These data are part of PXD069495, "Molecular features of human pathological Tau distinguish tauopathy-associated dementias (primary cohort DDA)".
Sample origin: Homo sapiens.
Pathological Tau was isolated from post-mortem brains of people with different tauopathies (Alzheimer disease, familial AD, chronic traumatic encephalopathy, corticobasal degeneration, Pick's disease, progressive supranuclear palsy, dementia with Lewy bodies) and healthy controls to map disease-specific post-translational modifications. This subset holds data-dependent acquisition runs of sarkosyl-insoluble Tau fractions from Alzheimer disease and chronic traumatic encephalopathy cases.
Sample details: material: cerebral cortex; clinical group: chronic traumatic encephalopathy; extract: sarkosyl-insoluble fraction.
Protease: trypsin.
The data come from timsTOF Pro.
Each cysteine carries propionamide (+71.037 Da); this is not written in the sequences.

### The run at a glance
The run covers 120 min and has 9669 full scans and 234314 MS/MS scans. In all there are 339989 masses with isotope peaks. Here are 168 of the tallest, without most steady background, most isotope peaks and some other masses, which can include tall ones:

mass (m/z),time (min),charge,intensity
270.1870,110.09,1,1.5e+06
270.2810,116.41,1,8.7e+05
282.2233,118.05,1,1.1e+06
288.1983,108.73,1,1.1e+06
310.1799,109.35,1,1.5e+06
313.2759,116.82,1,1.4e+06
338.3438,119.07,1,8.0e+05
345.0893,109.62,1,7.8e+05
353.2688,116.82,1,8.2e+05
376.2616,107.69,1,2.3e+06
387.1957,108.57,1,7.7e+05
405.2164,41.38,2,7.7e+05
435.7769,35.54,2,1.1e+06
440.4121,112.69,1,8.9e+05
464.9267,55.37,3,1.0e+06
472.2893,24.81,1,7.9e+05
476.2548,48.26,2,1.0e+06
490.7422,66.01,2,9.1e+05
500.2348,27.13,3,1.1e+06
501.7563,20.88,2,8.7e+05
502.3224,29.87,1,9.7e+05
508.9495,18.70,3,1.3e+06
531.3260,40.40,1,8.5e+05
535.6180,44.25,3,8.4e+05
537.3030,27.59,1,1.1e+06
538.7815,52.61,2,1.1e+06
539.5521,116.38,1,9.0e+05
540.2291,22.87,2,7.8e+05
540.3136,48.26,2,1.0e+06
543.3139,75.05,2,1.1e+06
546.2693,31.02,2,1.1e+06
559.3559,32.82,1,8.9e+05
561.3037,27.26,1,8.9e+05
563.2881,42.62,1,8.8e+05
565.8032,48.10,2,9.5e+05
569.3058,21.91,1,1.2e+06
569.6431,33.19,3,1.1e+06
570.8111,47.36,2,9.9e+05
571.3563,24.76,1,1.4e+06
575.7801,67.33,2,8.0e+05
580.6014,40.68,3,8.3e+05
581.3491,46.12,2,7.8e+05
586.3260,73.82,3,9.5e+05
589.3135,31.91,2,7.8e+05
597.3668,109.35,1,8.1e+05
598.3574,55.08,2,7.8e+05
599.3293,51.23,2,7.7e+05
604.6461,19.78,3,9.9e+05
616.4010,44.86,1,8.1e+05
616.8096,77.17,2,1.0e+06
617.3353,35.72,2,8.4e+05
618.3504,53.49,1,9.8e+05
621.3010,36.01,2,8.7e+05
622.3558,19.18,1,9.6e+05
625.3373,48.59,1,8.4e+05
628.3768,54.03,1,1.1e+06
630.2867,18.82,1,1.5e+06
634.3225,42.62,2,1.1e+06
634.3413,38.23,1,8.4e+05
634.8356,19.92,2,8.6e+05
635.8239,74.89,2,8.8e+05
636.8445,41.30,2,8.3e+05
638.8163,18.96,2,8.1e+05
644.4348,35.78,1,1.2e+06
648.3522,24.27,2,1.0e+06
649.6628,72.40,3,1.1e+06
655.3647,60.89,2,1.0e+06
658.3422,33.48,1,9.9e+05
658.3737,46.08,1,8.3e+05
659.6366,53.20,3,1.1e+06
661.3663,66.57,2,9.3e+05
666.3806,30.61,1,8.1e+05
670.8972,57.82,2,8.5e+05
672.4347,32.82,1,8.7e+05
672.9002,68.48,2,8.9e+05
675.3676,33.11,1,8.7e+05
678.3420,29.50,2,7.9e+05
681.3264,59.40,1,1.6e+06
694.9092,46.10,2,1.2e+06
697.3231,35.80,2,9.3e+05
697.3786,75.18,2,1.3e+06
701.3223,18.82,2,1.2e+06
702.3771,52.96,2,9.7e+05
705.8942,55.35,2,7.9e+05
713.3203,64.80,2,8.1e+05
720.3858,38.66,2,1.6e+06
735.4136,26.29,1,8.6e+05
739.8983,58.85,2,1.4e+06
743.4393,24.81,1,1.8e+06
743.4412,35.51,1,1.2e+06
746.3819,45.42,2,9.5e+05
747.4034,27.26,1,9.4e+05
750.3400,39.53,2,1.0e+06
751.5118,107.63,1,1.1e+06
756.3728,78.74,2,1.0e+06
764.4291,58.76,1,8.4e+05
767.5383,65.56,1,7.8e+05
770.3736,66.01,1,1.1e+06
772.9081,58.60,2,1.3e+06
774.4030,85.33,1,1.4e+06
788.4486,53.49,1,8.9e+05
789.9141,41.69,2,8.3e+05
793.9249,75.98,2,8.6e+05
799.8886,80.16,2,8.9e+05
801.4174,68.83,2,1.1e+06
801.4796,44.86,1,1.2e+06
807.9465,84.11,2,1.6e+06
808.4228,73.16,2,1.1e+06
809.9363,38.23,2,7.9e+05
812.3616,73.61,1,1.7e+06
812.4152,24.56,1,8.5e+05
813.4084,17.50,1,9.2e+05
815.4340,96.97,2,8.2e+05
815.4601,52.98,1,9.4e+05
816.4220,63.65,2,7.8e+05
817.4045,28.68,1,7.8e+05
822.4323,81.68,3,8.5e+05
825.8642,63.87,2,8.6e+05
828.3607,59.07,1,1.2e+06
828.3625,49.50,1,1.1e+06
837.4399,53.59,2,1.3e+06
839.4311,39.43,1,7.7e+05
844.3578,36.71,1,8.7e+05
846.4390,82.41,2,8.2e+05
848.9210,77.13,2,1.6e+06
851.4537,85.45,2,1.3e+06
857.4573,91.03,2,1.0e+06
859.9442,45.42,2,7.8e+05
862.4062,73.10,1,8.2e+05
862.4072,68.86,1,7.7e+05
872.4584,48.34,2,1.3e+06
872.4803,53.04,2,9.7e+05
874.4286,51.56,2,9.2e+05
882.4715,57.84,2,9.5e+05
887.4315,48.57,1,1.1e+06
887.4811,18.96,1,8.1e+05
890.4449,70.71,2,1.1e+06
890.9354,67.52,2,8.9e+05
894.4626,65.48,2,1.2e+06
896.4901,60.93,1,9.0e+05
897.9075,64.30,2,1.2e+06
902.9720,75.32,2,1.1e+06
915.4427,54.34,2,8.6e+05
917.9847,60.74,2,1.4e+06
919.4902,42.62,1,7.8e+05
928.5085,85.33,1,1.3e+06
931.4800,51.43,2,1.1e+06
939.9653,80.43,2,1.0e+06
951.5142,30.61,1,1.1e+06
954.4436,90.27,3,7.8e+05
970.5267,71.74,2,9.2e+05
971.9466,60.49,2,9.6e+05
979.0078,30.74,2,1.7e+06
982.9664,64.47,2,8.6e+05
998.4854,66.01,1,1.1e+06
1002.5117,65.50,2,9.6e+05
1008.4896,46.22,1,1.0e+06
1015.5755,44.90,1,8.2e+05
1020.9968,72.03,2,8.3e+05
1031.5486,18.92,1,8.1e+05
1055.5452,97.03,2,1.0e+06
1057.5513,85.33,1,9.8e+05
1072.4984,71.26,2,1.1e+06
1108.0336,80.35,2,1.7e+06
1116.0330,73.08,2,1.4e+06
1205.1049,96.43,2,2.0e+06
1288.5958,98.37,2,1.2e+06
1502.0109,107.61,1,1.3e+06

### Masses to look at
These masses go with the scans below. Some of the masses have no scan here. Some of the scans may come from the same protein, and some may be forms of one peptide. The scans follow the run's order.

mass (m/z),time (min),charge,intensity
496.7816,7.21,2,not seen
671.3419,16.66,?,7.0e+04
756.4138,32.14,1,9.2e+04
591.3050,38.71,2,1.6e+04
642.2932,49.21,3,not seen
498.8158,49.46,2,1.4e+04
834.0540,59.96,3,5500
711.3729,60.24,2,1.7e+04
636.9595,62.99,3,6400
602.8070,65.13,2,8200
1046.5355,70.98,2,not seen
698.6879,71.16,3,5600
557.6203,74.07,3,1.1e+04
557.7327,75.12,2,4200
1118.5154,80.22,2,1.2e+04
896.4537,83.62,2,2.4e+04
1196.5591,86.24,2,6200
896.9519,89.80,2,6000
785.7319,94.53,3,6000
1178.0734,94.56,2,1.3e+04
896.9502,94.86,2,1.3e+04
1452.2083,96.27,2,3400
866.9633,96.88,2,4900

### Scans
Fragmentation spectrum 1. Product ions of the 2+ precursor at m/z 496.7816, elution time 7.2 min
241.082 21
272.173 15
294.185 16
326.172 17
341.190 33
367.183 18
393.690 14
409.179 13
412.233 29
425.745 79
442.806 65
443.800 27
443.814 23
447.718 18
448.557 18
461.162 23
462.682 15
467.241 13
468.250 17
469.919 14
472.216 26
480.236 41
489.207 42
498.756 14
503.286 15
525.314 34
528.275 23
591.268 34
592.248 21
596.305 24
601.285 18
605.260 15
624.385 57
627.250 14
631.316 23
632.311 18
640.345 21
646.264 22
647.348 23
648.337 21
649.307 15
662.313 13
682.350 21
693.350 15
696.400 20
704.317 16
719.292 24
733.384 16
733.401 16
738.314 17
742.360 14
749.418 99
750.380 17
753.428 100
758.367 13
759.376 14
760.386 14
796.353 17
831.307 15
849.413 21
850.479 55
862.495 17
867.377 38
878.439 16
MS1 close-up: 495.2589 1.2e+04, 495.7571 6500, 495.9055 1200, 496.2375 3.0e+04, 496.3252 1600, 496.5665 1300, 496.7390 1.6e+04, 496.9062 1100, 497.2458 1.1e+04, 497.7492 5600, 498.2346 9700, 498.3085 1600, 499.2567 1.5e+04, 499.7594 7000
Match: AAPEVIAHGK [0.99]
Labelled peaks: int PEV 326.172; y3 341.190; y4 412.233; y8 2+ 425.745; b5 468.250; y5 525.314; y6 624.385; y7 753.428; y8 850.479

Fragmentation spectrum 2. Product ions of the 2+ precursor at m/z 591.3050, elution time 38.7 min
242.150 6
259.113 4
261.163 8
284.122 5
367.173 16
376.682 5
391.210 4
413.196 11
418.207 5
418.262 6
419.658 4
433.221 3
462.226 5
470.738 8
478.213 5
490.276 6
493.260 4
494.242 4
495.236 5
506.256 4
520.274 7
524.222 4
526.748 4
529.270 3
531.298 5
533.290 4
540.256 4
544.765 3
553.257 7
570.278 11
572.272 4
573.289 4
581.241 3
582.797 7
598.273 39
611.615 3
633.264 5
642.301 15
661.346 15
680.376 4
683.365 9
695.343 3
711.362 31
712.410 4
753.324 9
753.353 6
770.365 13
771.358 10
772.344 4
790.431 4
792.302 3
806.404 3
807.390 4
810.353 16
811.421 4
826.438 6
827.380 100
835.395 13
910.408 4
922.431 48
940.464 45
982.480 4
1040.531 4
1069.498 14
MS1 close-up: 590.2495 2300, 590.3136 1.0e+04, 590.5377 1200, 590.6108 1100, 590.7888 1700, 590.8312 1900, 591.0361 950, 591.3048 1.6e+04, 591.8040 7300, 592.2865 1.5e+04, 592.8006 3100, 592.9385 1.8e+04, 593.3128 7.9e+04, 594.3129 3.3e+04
Match: AAVLGQFQHPN [0.99]
Labelled peaks: b3 242.150; y3 367.173; int FQH 413.196; y8-NH3 2+ 462.226; y8 2+ 470.738; y4 495.236; y9 2+ 520.274; precursor-NH3 2+ 582.797; y5 642.301; y6-NH3 753.324; y6 770.365; y7-NH3 810.353; y7 827.380; y8 940.464

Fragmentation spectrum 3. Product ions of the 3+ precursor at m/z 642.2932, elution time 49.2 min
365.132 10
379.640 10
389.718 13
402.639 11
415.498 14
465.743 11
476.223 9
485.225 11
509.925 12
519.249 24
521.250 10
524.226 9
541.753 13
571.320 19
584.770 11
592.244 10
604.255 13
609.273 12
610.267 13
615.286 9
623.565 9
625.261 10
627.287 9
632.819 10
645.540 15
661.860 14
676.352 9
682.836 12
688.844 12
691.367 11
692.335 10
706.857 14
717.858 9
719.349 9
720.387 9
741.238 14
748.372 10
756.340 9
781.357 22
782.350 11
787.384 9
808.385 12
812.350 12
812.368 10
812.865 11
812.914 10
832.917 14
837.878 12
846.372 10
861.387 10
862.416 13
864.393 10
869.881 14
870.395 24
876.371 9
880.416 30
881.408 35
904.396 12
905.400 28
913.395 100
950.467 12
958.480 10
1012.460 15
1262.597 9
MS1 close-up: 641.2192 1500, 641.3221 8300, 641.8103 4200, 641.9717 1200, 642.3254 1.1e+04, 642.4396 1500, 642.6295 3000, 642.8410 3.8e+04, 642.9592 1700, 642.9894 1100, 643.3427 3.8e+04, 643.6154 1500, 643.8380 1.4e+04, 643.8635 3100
Match: VSDNMTHLM[+15.9949]VDFSQER [0.60]; alternatively VSDNM[+15.9949]THLMVDFSQER [0.30]
The doubt is over which residue is modified.
Labelled peaks (best match): y4 519.249; y13 2+ 812.368; y13 2+ isotope 812.865; y14-CH4SO 2+ 837.878; y14 2+ 869.881; y7 880.416; y15-H2O 2+ 904.396; y15 2+ 913.395

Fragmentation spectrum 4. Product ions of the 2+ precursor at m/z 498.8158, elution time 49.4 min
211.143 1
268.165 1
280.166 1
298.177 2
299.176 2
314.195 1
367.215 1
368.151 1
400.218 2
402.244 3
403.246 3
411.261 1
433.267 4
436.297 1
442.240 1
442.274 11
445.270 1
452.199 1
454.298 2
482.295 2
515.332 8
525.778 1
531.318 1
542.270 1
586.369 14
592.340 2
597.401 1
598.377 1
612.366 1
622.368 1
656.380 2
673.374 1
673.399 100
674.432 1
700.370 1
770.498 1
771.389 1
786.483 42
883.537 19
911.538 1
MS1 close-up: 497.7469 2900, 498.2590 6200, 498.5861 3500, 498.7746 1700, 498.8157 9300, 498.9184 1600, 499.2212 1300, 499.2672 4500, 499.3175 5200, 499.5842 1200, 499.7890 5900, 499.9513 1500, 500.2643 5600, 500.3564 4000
Match: IPISALQVR [0.99]
Labelled peaks: b2 211.143; int PIS-H2O 280.166; int PIS 298.177; int SALQ 400.218; y3 402.244; b4 411.261; y8-H2O 2+ 433.267; y8 2+ 442.274; b5 482.295; y4 515.332; y5 586.369; y6-NH3 656.380; y6 673.399; y7 786.483; y8 883.537

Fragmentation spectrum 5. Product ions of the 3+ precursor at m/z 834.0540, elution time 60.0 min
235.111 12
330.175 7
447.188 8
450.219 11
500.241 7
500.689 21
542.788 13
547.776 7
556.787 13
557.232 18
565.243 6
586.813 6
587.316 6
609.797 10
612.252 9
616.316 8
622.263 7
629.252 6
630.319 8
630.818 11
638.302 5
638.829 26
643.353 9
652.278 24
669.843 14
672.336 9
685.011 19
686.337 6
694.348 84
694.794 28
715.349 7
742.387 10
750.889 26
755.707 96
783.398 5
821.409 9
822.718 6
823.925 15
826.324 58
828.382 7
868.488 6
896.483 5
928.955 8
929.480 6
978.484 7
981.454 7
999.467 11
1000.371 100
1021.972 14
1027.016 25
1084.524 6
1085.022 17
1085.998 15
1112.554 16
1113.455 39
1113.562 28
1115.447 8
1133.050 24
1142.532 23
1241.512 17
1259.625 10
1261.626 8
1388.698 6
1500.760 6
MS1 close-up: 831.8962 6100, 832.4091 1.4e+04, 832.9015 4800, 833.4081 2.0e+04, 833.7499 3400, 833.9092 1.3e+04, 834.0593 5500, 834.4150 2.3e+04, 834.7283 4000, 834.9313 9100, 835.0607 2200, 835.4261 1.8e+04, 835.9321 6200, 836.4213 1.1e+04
Match: SEIEGRPETIFQLCCSDSESK [0.99]
Labelled peaks: y4 450.219; b9 2+ 500.241; y8 2+ 500.689; b10-H2O 2+ 547.776; b10 2+ 556.787; y9 2+ 557.232; y5 565.243; y10-H2O 2+ 612.252; b11 2+ 630.319; b11 2+ isotope 630.818; y6 652.278; b6 672.336; b12 2+ 694.348; y11 2+ 694.794; b13 2+ 750.889; y7 826.324; b9-H2O 981.454; b9 999.467; y8 1000.371; y18 2+ 1085.998; b10 1112.554; y9 1113.455; y19 2+ 1142.532; y10 1241.512; b11 1259.625; b13 1500.760

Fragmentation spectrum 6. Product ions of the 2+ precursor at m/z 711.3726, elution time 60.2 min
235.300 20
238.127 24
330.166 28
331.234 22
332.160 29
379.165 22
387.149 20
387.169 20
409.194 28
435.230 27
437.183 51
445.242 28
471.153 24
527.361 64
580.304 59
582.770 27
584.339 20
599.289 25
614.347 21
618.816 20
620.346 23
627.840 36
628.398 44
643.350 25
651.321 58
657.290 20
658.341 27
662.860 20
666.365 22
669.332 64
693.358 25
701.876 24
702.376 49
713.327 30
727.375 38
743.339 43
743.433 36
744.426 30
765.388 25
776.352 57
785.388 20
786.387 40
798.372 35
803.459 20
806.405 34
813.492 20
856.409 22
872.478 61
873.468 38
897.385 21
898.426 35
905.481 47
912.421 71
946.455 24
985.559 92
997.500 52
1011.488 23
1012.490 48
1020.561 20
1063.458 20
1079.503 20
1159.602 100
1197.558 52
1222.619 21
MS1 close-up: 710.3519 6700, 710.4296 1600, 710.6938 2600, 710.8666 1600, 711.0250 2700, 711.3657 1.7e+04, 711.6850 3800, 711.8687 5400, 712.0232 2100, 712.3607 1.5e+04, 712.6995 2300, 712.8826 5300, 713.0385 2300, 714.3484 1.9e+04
Match: VYCLEDTPVALK [0.99]
Labelled peaks: y3 331.234; a3 409.194; b3 437.183; y5 527.361; y10 2+ 580.304; y6 628.398; precursor-H2O 2+ 702.376; y7 743.433; y8 872.478; y9 985.559; y10 1159.602

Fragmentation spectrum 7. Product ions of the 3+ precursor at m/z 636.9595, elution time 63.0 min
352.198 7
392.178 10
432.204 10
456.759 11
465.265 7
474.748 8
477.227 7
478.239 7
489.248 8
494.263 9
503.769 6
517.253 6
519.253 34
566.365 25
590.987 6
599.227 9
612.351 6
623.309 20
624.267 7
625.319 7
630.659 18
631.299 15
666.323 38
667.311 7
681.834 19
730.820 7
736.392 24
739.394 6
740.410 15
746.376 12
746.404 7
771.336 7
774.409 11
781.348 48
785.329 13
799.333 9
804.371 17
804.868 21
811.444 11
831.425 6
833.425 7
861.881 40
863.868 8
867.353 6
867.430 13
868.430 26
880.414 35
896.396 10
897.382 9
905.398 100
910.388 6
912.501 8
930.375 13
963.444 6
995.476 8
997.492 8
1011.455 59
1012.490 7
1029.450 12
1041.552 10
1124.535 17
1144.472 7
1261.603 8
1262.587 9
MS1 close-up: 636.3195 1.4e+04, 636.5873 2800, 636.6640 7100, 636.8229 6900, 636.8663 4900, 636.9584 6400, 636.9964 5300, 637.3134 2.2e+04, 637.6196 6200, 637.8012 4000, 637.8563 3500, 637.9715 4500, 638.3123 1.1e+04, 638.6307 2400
Match: VSDNMTHLMVDFSQER [0.99]
Labelled peaks: int THL 352.198; y7-NH3 2+ 432.204; y4 519.253; y10 2+ 631.299; y5 666.323; y11 2+ 681.834; b13-NH3 2+ 730.820; y6 781.348; b7 785.329; y13 2+ 804.371; y13 2+ isotope 804.868; y14 2+ 861.881; y7 880.414; y15-H2O 2+ 896.396; y15 2+ 905.398; y8 1011.455; b9 1029.450; y9 1124.535; y10 1261.603
Probable second peptide in the scan: AGKPVICATQMLESM[+15.9949]IK [z=3] - y4 494.263; b6 566.365; y5 623.309; y6 736.392; b7 740.410; y7 867.430; b9 912.501

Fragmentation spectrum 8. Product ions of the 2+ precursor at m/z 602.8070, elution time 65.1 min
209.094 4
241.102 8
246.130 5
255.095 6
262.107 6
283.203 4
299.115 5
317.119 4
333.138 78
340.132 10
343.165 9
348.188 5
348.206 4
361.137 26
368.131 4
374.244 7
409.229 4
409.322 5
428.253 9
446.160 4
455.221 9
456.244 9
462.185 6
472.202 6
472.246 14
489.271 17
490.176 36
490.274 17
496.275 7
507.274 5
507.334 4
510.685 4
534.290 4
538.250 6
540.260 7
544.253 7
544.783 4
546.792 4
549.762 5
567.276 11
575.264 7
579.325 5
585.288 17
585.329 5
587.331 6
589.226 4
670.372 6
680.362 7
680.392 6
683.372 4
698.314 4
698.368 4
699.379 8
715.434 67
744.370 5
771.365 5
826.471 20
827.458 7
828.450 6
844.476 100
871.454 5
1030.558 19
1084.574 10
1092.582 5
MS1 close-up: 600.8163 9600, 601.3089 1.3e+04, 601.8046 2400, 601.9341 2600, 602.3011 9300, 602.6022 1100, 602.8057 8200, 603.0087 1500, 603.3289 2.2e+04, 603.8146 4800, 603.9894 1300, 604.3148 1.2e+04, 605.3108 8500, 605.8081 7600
Match: CWEIIDNIK [0.99]
Labelled peaks: a2 333.138; b2 361.137; y3 374.244; int IIDN 456.244; a3 462.185; y4-NH3 472.246; y4 489.271; b3 490.176; y8-NH3 2+ 507.274; y5-NH3 585.329; y6 715.434; y7-H2O 826.471; y7-NH3 827.458; y7 844.476; y8 1030.558

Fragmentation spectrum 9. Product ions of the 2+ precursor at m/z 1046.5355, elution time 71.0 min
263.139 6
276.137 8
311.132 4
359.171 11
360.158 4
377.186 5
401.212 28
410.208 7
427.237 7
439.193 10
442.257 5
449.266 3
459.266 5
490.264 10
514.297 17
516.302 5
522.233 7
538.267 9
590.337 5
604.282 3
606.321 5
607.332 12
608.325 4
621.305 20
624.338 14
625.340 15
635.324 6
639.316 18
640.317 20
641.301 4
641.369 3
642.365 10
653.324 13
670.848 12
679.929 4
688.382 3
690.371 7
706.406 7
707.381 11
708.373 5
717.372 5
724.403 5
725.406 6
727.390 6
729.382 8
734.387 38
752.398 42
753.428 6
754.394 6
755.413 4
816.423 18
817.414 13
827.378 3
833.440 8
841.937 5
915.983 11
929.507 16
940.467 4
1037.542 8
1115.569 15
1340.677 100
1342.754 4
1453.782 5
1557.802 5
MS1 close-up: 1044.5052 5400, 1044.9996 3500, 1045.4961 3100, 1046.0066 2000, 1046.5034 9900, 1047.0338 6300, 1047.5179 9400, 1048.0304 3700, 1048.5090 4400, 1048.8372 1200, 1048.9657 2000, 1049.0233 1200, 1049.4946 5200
Match: VYFQTLPQGELSSQLPER [0.99]
Labelled peaks: b2 263.139; int FQ 276.137; int FQT-H2O 359.171; int FQT 377.186; y3 401.212; b3 410.208; int FQTL 490.264; y4 514.297; b4 538.267; b5-H2O 621.305; y5-H2O 624.338; y5-NH3 625.340; b5 639.316; y5 642.365; y12 2+ 670.848; a6 724.403; y13 2+ 727.390; y6 729.382; b6-H2O 734.387; b6 752.398; y7 816.423; y15-NH3 2+ 833.440; y15 2+ 841.937; y8 929.507; precursor-H2O 2+ 1037.542; y10 1115.569; y12 1340.677; y13 1453.782

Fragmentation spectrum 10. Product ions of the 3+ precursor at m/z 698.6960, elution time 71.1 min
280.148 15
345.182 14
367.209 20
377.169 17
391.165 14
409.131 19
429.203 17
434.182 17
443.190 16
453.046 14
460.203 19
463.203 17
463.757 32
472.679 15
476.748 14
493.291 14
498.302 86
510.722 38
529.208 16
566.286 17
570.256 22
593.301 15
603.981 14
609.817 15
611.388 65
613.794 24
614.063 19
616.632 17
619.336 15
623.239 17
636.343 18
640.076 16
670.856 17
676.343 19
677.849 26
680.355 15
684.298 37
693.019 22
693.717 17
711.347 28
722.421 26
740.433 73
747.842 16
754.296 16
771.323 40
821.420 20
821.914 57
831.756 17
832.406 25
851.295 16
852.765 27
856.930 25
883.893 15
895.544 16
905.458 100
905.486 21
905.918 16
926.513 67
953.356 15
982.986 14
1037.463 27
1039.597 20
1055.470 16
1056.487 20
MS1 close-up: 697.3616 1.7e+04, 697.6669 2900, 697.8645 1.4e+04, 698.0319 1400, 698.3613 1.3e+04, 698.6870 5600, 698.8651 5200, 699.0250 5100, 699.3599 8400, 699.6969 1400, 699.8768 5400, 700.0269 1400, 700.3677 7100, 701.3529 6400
Match: LGNPAGTENNSIWELIHTK [0.99]
Labelled peaks: y3-H2O 367.209; y7 2+ 463.757; y4 498.302; b7-H2O 593.301; y5 611.388; y11 2+ 677.849; precursor-NH3 3+ 693.019; y6-H2O 722.421; y6 740.433; y14 2+ 821.420; y15 2+ 856.930; y16 2+ 905.458; y7 926.513; b11-H2O 1037.463; y8 1039.597; b11 1055.470

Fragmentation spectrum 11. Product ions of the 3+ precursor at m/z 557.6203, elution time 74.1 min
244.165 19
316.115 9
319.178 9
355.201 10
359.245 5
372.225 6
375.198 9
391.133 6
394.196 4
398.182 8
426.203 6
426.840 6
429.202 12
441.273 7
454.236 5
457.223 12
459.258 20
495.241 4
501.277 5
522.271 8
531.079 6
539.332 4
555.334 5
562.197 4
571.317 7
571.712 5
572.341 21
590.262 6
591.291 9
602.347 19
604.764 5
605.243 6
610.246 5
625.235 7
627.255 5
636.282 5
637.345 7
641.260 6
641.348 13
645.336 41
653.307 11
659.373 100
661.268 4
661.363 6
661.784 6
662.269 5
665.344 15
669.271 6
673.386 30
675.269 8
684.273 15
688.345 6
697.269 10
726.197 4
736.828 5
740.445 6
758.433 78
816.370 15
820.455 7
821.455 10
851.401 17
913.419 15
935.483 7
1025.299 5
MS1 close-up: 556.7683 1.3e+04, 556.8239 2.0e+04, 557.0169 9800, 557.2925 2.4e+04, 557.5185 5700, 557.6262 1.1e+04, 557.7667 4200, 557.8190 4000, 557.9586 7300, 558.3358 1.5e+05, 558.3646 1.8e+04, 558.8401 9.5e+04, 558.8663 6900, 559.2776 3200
Match: YPHPGLADFADNLIK [0.99]
Labelled peaks: y4 2+ 244.165; b3 398.182; b8 2+ 426.203; b4 495.241; y5 602.347; y12 2+ 637.345; b6 665.344; y6 673.386; y7 820.455; b8 851.401; y8 935.483

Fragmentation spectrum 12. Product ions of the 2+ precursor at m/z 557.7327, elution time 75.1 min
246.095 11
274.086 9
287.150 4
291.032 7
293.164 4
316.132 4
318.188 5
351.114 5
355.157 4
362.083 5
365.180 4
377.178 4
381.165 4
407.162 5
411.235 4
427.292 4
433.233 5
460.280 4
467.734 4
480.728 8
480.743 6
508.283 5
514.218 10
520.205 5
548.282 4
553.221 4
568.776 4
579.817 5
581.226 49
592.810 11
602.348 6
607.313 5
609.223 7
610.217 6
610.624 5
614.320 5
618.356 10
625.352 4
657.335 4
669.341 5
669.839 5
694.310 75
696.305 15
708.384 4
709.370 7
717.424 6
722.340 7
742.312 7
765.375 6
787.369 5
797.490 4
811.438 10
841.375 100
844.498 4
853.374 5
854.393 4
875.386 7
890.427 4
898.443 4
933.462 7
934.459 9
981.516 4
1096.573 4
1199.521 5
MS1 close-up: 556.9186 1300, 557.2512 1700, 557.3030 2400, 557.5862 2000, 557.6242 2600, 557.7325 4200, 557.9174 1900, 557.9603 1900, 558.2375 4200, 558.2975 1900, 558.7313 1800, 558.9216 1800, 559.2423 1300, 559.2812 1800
Match: no reliable match

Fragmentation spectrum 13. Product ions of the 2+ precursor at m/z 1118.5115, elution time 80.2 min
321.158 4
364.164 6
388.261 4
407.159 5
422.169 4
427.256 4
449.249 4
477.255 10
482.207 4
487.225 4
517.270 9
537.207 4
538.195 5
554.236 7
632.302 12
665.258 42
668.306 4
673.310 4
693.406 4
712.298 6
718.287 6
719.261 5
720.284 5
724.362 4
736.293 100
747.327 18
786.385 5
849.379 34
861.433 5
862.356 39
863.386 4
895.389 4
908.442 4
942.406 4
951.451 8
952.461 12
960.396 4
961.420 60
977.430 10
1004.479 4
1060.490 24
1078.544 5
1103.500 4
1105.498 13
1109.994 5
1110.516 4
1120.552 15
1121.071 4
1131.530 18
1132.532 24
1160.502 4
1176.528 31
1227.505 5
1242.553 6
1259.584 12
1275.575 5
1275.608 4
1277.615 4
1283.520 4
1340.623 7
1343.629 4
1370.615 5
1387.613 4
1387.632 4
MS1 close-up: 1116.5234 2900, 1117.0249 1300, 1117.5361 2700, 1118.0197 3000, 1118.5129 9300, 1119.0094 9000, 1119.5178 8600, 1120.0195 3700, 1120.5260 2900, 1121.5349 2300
Match: [-17.0265]-QFYDQALQQAVVDDDANNAK [0.99]
Labelled peaks: int YDQ 407.159; b3 422.169; y5 517.270; b4 537.207; y6 632.302; b5 665.258; b6-H2O 718.287; b6-NH3 719.261; b6 736.293; y7 747.327; y15 2+ 786.385; b7 849.379; y8 862.356; b8-NH3 960.396; y9 961.420; b8 977.430; y10 1060.490; b9 1105.498; precursor-NH3 2+ 1109.994; y11 1131.530; y11 isotope 1132.532; b10 1176.528; y12-NH3 1242.553; y12 1259.584; b11 1275.608; y13-NH3 1370.615; y13 1387.632

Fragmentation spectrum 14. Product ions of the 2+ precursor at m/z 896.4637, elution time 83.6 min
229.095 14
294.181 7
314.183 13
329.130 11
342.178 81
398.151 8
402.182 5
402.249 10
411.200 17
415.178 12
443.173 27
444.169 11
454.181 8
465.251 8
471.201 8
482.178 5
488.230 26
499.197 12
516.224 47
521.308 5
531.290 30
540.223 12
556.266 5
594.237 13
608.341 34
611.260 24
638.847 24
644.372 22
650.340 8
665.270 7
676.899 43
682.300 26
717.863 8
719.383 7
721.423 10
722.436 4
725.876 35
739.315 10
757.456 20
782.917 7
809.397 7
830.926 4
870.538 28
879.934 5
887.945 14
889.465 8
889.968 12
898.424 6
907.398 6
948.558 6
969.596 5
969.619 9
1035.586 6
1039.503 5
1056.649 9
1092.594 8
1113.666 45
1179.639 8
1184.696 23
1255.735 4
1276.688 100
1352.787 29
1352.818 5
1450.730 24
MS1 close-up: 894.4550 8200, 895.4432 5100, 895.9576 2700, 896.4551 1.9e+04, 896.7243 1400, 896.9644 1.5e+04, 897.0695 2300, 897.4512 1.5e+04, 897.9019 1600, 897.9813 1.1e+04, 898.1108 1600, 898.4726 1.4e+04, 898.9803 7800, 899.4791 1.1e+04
Match: NNLCPSGSNIISNLFK [0.99]
Labelled peaks: b2 229.095; y2 294.181; a3 314.183; b3 342.178; int NLC 402.182; a4 488.230; b4-NH3 499.197; b4 516.224; y4 521.308; y5 608.341; y12 2+ 638.847; b6-H2O 682.300; y6 721.423; y13 2+ 725.876; b7-H2O 739.315; y15-NH3 2+ 830.926; precursor-NH3 2+ 887.945; y8 948.558; y9 1035.586; y10 1092.594; y11 1179.639; y12 1276.688; y13 1450.730

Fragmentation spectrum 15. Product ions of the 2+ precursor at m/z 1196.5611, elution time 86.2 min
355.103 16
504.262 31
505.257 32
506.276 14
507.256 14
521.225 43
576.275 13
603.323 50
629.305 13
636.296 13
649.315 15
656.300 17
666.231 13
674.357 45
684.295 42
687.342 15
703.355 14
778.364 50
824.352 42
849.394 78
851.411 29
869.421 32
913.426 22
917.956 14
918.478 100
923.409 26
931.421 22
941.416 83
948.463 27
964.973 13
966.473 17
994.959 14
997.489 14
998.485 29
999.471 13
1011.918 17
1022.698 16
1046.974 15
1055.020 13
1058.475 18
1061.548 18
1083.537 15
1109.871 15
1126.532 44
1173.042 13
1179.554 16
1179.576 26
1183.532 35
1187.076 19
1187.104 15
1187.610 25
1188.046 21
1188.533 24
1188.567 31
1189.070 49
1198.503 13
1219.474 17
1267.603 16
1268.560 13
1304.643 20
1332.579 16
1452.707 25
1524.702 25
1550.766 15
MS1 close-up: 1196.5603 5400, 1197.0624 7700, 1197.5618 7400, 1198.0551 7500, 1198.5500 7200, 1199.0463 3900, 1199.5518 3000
Match: IYEDYGTVFDQLVAEQSGTEK [0.99]
Labelled peaks: b4 521.225; y6 649.315; b5 684.295; y7 778.364; b7-H2O 824.352; y8 849.394; a8 913.426; b8-H2O 923.409; b8 941.416; y9 948.463; y19 2+ 1058.475; y10 1061.548; precursor-NH3 2+ 1188.046; y12 1304.643; y14 1550.766
Probable second peptide in the scan: YFTICGLQEGYEPFAVNTNR [z=2] - y5 603.323; y6 674.357; b7 869.421; y8 918.478; y11 1267.603; y13 1524.702

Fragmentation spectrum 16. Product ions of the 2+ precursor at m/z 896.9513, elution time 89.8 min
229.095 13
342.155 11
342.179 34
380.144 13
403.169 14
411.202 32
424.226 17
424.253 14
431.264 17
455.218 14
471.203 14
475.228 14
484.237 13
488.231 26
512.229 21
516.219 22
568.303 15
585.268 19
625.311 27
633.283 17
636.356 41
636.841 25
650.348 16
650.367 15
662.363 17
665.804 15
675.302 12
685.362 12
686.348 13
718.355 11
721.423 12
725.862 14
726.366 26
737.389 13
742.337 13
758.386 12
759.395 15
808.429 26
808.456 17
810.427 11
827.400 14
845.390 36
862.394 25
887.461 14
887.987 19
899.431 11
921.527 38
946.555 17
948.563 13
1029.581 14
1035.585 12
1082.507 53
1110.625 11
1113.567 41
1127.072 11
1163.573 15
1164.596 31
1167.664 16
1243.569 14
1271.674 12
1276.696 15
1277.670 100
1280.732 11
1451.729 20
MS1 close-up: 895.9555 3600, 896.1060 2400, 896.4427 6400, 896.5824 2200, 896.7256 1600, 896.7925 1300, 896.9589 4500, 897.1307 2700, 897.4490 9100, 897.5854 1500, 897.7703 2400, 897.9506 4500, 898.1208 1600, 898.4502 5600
Match: no reliable match

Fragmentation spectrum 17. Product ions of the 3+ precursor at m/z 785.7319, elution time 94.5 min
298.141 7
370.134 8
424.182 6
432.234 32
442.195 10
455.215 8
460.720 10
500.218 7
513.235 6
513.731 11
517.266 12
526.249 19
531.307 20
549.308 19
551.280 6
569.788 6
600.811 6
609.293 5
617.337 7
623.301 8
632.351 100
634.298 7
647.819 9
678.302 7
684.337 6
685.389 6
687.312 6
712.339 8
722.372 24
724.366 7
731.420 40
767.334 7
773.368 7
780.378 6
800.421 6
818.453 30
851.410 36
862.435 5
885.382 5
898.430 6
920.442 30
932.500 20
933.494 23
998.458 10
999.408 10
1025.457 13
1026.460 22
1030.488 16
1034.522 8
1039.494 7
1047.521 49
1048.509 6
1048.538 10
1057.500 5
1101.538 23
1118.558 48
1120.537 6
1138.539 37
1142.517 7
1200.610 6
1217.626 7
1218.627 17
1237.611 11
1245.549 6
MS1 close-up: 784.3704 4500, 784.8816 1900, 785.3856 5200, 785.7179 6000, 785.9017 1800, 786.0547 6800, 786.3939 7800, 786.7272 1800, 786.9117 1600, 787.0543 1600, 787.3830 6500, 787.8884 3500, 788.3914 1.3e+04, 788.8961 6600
Match: APEIDPVECLVADNSVTVAWR [0.99]
Labelled peaks: b3 298.141; y3 432.234; int PEID 455.215; int PVEC 500.218; b5 526.249; y4 531.307; y11-NH3 2+ 600.811; b6 623.301; y5 632.351; b7 722.372; y6 731.420; y7 818.453; b8 851.410; y8 932.500; b9 1025.457; y9-NH3 1030.488; y9 1047.521; y10-NH3 1101.538; y10 1118.558; b10-H2O 1120.537; b10 1138.539; y11-NH3 1200.610; y11 1217.626; b11 1237.611

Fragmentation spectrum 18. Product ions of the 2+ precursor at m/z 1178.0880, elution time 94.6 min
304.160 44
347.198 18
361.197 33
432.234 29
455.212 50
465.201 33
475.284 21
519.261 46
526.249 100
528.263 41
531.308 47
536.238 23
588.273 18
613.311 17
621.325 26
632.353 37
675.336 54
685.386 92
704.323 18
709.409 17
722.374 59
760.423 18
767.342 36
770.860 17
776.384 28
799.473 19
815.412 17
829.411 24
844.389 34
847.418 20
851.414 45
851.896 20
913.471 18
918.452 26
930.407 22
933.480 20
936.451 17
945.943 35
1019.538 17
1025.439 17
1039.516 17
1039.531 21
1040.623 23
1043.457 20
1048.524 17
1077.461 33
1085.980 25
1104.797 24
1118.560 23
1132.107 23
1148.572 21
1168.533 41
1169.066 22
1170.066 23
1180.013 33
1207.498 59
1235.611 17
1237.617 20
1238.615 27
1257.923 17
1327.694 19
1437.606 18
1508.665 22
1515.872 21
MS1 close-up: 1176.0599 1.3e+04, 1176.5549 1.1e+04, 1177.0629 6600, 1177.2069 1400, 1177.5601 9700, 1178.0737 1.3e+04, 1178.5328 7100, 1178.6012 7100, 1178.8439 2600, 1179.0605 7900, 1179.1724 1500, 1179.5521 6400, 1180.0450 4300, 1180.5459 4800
The same neutral mass as scan 17, in a different charge state and at about the same time. Shared peaks include scan 17's b5, b7, b8, b11, y3, y4, y5 and y10.
Match: APEIDPVECLVADNSVTVAWR [0.90]
Labelled peaks: y2 361.197; y3 432.234; int PEID 455.212; b5 526.249; y4 531.308; y5 632.353; b7 722.374; b8 851.414; y10 1118.560; precursor-H2O 2+ 1169.066; b11 1237.617; b11 isotope 1238.615

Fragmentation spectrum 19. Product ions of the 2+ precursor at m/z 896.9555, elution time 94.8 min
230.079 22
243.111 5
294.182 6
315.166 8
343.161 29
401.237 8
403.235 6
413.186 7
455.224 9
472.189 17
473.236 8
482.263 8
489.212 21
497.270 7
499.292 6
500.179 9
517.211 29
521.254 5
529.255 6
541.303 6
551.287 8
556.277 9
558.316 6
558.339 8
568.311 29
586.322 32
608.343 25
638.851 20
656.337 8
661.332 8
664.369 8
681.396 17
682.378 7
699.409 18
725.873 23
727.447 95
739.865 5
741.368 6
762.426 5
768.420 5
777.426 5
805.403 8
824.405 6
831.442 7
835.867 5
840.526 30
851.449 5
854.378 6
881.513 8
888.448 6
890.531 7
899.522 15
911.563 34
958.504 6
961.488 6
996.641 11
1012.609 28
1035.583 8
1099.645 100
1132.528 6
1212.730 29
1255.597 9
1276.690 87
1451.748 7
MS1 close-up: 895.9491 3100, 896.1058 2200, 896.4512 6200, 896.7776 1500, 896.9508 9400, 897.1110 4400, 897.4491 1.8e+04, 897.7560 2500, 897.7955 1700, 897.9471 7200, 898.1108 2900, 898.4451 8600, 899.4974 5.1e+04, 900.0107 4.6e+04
Relative to scan 14, the neutral mass is about 0.98 Da heavier. Shared peaks include that scan's y2, y5, y9, y12, y12 2+ and y13 2+. Moved by the same mass: scan 14's b2 to 230.079, b3 to 343.161, b4 to 517.211.
Match: NN[+0.9840]LCPSGSNIISNLFK [0.55]; alternatively N[+0.9840]NLCPSGSNIISNLFK [0.25]
The doubt is over which residue is modified.
Labelled peaks (best match): b2 230.079; y2 294.182; a3 315.166; b3 343.161; a4 489.212; b4-NH3 500.179; b4 517.211; int PSGSNI 556.277; y5 608.343; y12 2+ 638.851; y13 2+ 725.873; precursor-NH3 2+ 888.448; y9 1035.583; y12 1276.690

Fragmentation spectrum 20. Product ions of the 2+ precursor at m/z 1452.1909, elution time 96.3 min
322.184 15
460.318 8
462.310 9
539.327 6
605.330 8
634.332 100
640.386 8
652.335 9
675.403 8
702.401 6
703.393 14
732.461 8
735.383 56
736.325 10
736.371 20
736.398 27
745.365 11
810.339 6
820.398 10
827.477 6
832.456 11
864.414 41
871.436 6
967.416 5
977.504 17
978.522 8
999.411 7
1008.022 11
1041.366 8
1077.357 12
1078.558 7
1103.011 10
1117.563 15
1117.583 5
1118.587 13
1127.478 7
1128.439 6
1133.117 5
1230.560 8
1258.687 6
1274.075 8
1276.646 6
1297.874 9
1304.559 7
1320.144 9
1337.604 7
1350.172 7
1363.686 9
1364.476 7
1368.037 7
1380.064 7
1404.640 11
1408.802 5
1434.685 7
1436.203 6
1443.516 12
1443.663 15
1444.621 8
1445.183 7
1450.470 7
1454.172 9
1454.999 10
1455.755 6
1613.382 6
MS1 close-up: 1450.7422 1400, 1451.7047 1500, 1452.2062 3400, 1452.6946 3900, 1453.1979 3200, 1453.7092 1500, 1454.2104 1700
Match: VFLETLEDGISASSDFNTLETPSQFR [0.90]
Labelled peaks: y2 322.184; y5 634.332; b6 703.393; y6 735.383; b7 832.456; y7 864.414; y8 977.504; y9 1078.558; b10 1117.583; y24-H2O 2+ 1320.144; precursor-NH3 2+ 1443.663

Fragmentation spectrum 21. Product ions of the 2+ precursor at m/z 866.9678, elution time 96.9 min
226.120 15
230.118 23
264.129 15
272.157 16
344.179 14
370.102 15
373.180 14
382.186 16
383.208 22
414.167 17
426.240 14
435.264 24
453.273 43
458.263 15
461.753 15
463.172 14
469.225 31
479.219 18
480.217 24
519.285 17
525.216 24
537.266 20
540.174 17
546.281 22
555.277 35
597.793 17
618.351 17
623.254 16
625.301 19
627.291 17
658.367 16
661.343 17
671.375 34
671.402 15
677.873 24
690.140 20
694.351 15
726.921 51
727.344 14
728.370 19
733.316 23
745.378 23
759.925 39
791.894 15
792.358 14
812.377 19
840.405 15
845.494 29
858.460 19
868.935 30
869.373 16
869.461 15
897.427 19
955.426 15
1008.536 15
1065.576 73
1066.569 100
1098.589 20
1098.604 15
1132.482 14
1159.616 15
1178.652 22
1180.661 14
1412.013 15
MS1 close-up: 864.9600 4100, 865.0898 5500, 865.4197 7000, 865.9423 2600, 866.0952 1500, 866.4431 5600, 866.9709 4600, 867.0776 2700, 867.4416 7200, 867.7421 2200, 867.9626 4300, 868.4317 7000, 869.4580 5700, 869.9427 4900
Match: none found

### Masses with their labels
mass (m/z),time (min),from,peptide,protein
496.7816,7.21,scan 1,AAPEVIAHGK,EPHB6
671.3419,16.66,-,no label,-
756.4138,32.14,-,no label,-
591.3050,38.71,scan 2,AAVLGQFQHPN,EPHB6
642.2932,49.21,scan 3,VSDNMTHLM[+15.9949]VDFSQER (site uncertain),FSD1L
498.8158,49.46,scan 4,IPISALQVR,TIAM2
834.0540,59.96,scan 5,SEIEGRPETIFQLCCSDSESK,TIAM2
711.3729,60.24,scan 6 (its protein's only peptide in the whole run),VYCLEDTPVALK,UNC5B (rests on one peptide)
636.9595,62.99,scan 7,VSDNMTHLMVDFSQER,FSD1L
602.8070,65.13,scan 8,CWEIIDNIK,FSD1L
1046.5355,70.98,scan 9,VYFQTLPQGELSSQLPER,EPHB6
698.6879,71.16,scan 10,LGNPAGTENNSIWELIHTK,TIAM2
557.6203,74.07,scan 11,YPHPGLADFADNLIK,TIAM2
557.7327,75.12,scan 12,no label,-
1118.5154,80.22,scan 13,[-17.0265]-QFYDQALQQAVVDDDANNAK,CD81
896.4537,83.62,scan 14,NNLCPSGSNIISNLFK,CD81
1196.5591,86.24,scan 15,IYEDYGTVFDQLVAEQSGTEK,TIAM2
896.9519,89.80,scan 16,no label,-
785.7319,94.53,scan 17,APEIDPVECLVADNSVTVAWR,FSD1L
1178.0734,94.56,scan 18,APEIDPVECLVADNSVTVAWR,FSD1L
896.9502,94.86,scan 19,NN[+0.9840]LCPSGSNIISNLFK (uncertain),"CD81, if the peptide is right"
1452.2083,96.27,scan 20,VFLETLEDGISASSDFNTLETPSQFR,TIAM2
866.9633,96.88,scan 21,no label,-

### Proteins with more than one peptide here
- Scans 1, 2 and 9: 3 peptides of Ephrin type-B receptor 6 (EPHB6, O15197). These scans cover residues 575-592, 720-730 and 828-837 of its 1021 residues.
- Scans 3, 7, 8, 17 and 18: 3 peptides of FSD1-like protein (FSD1L, Q9BXM9). These scans cover residues 170-185, 199-219 and 250-258 of its 530 residues.
- Scans 4, 5, 10, 11, 15 and 20: 6 peptides of Rho guanine nucleotide exchange factor TIAM2 (TIAM2, Q8IVF5). These scans cover residues 1156-1181, 1296-1316, 1395-1443 and 1549-1563 of its 1701 residues.
- Scans 13 and 14: 2 peptides of CD81 antigen (CD81, P60033). These scans cover residues 125-144 and 172-187 of its 236 residues. Scan 19 may belong here too.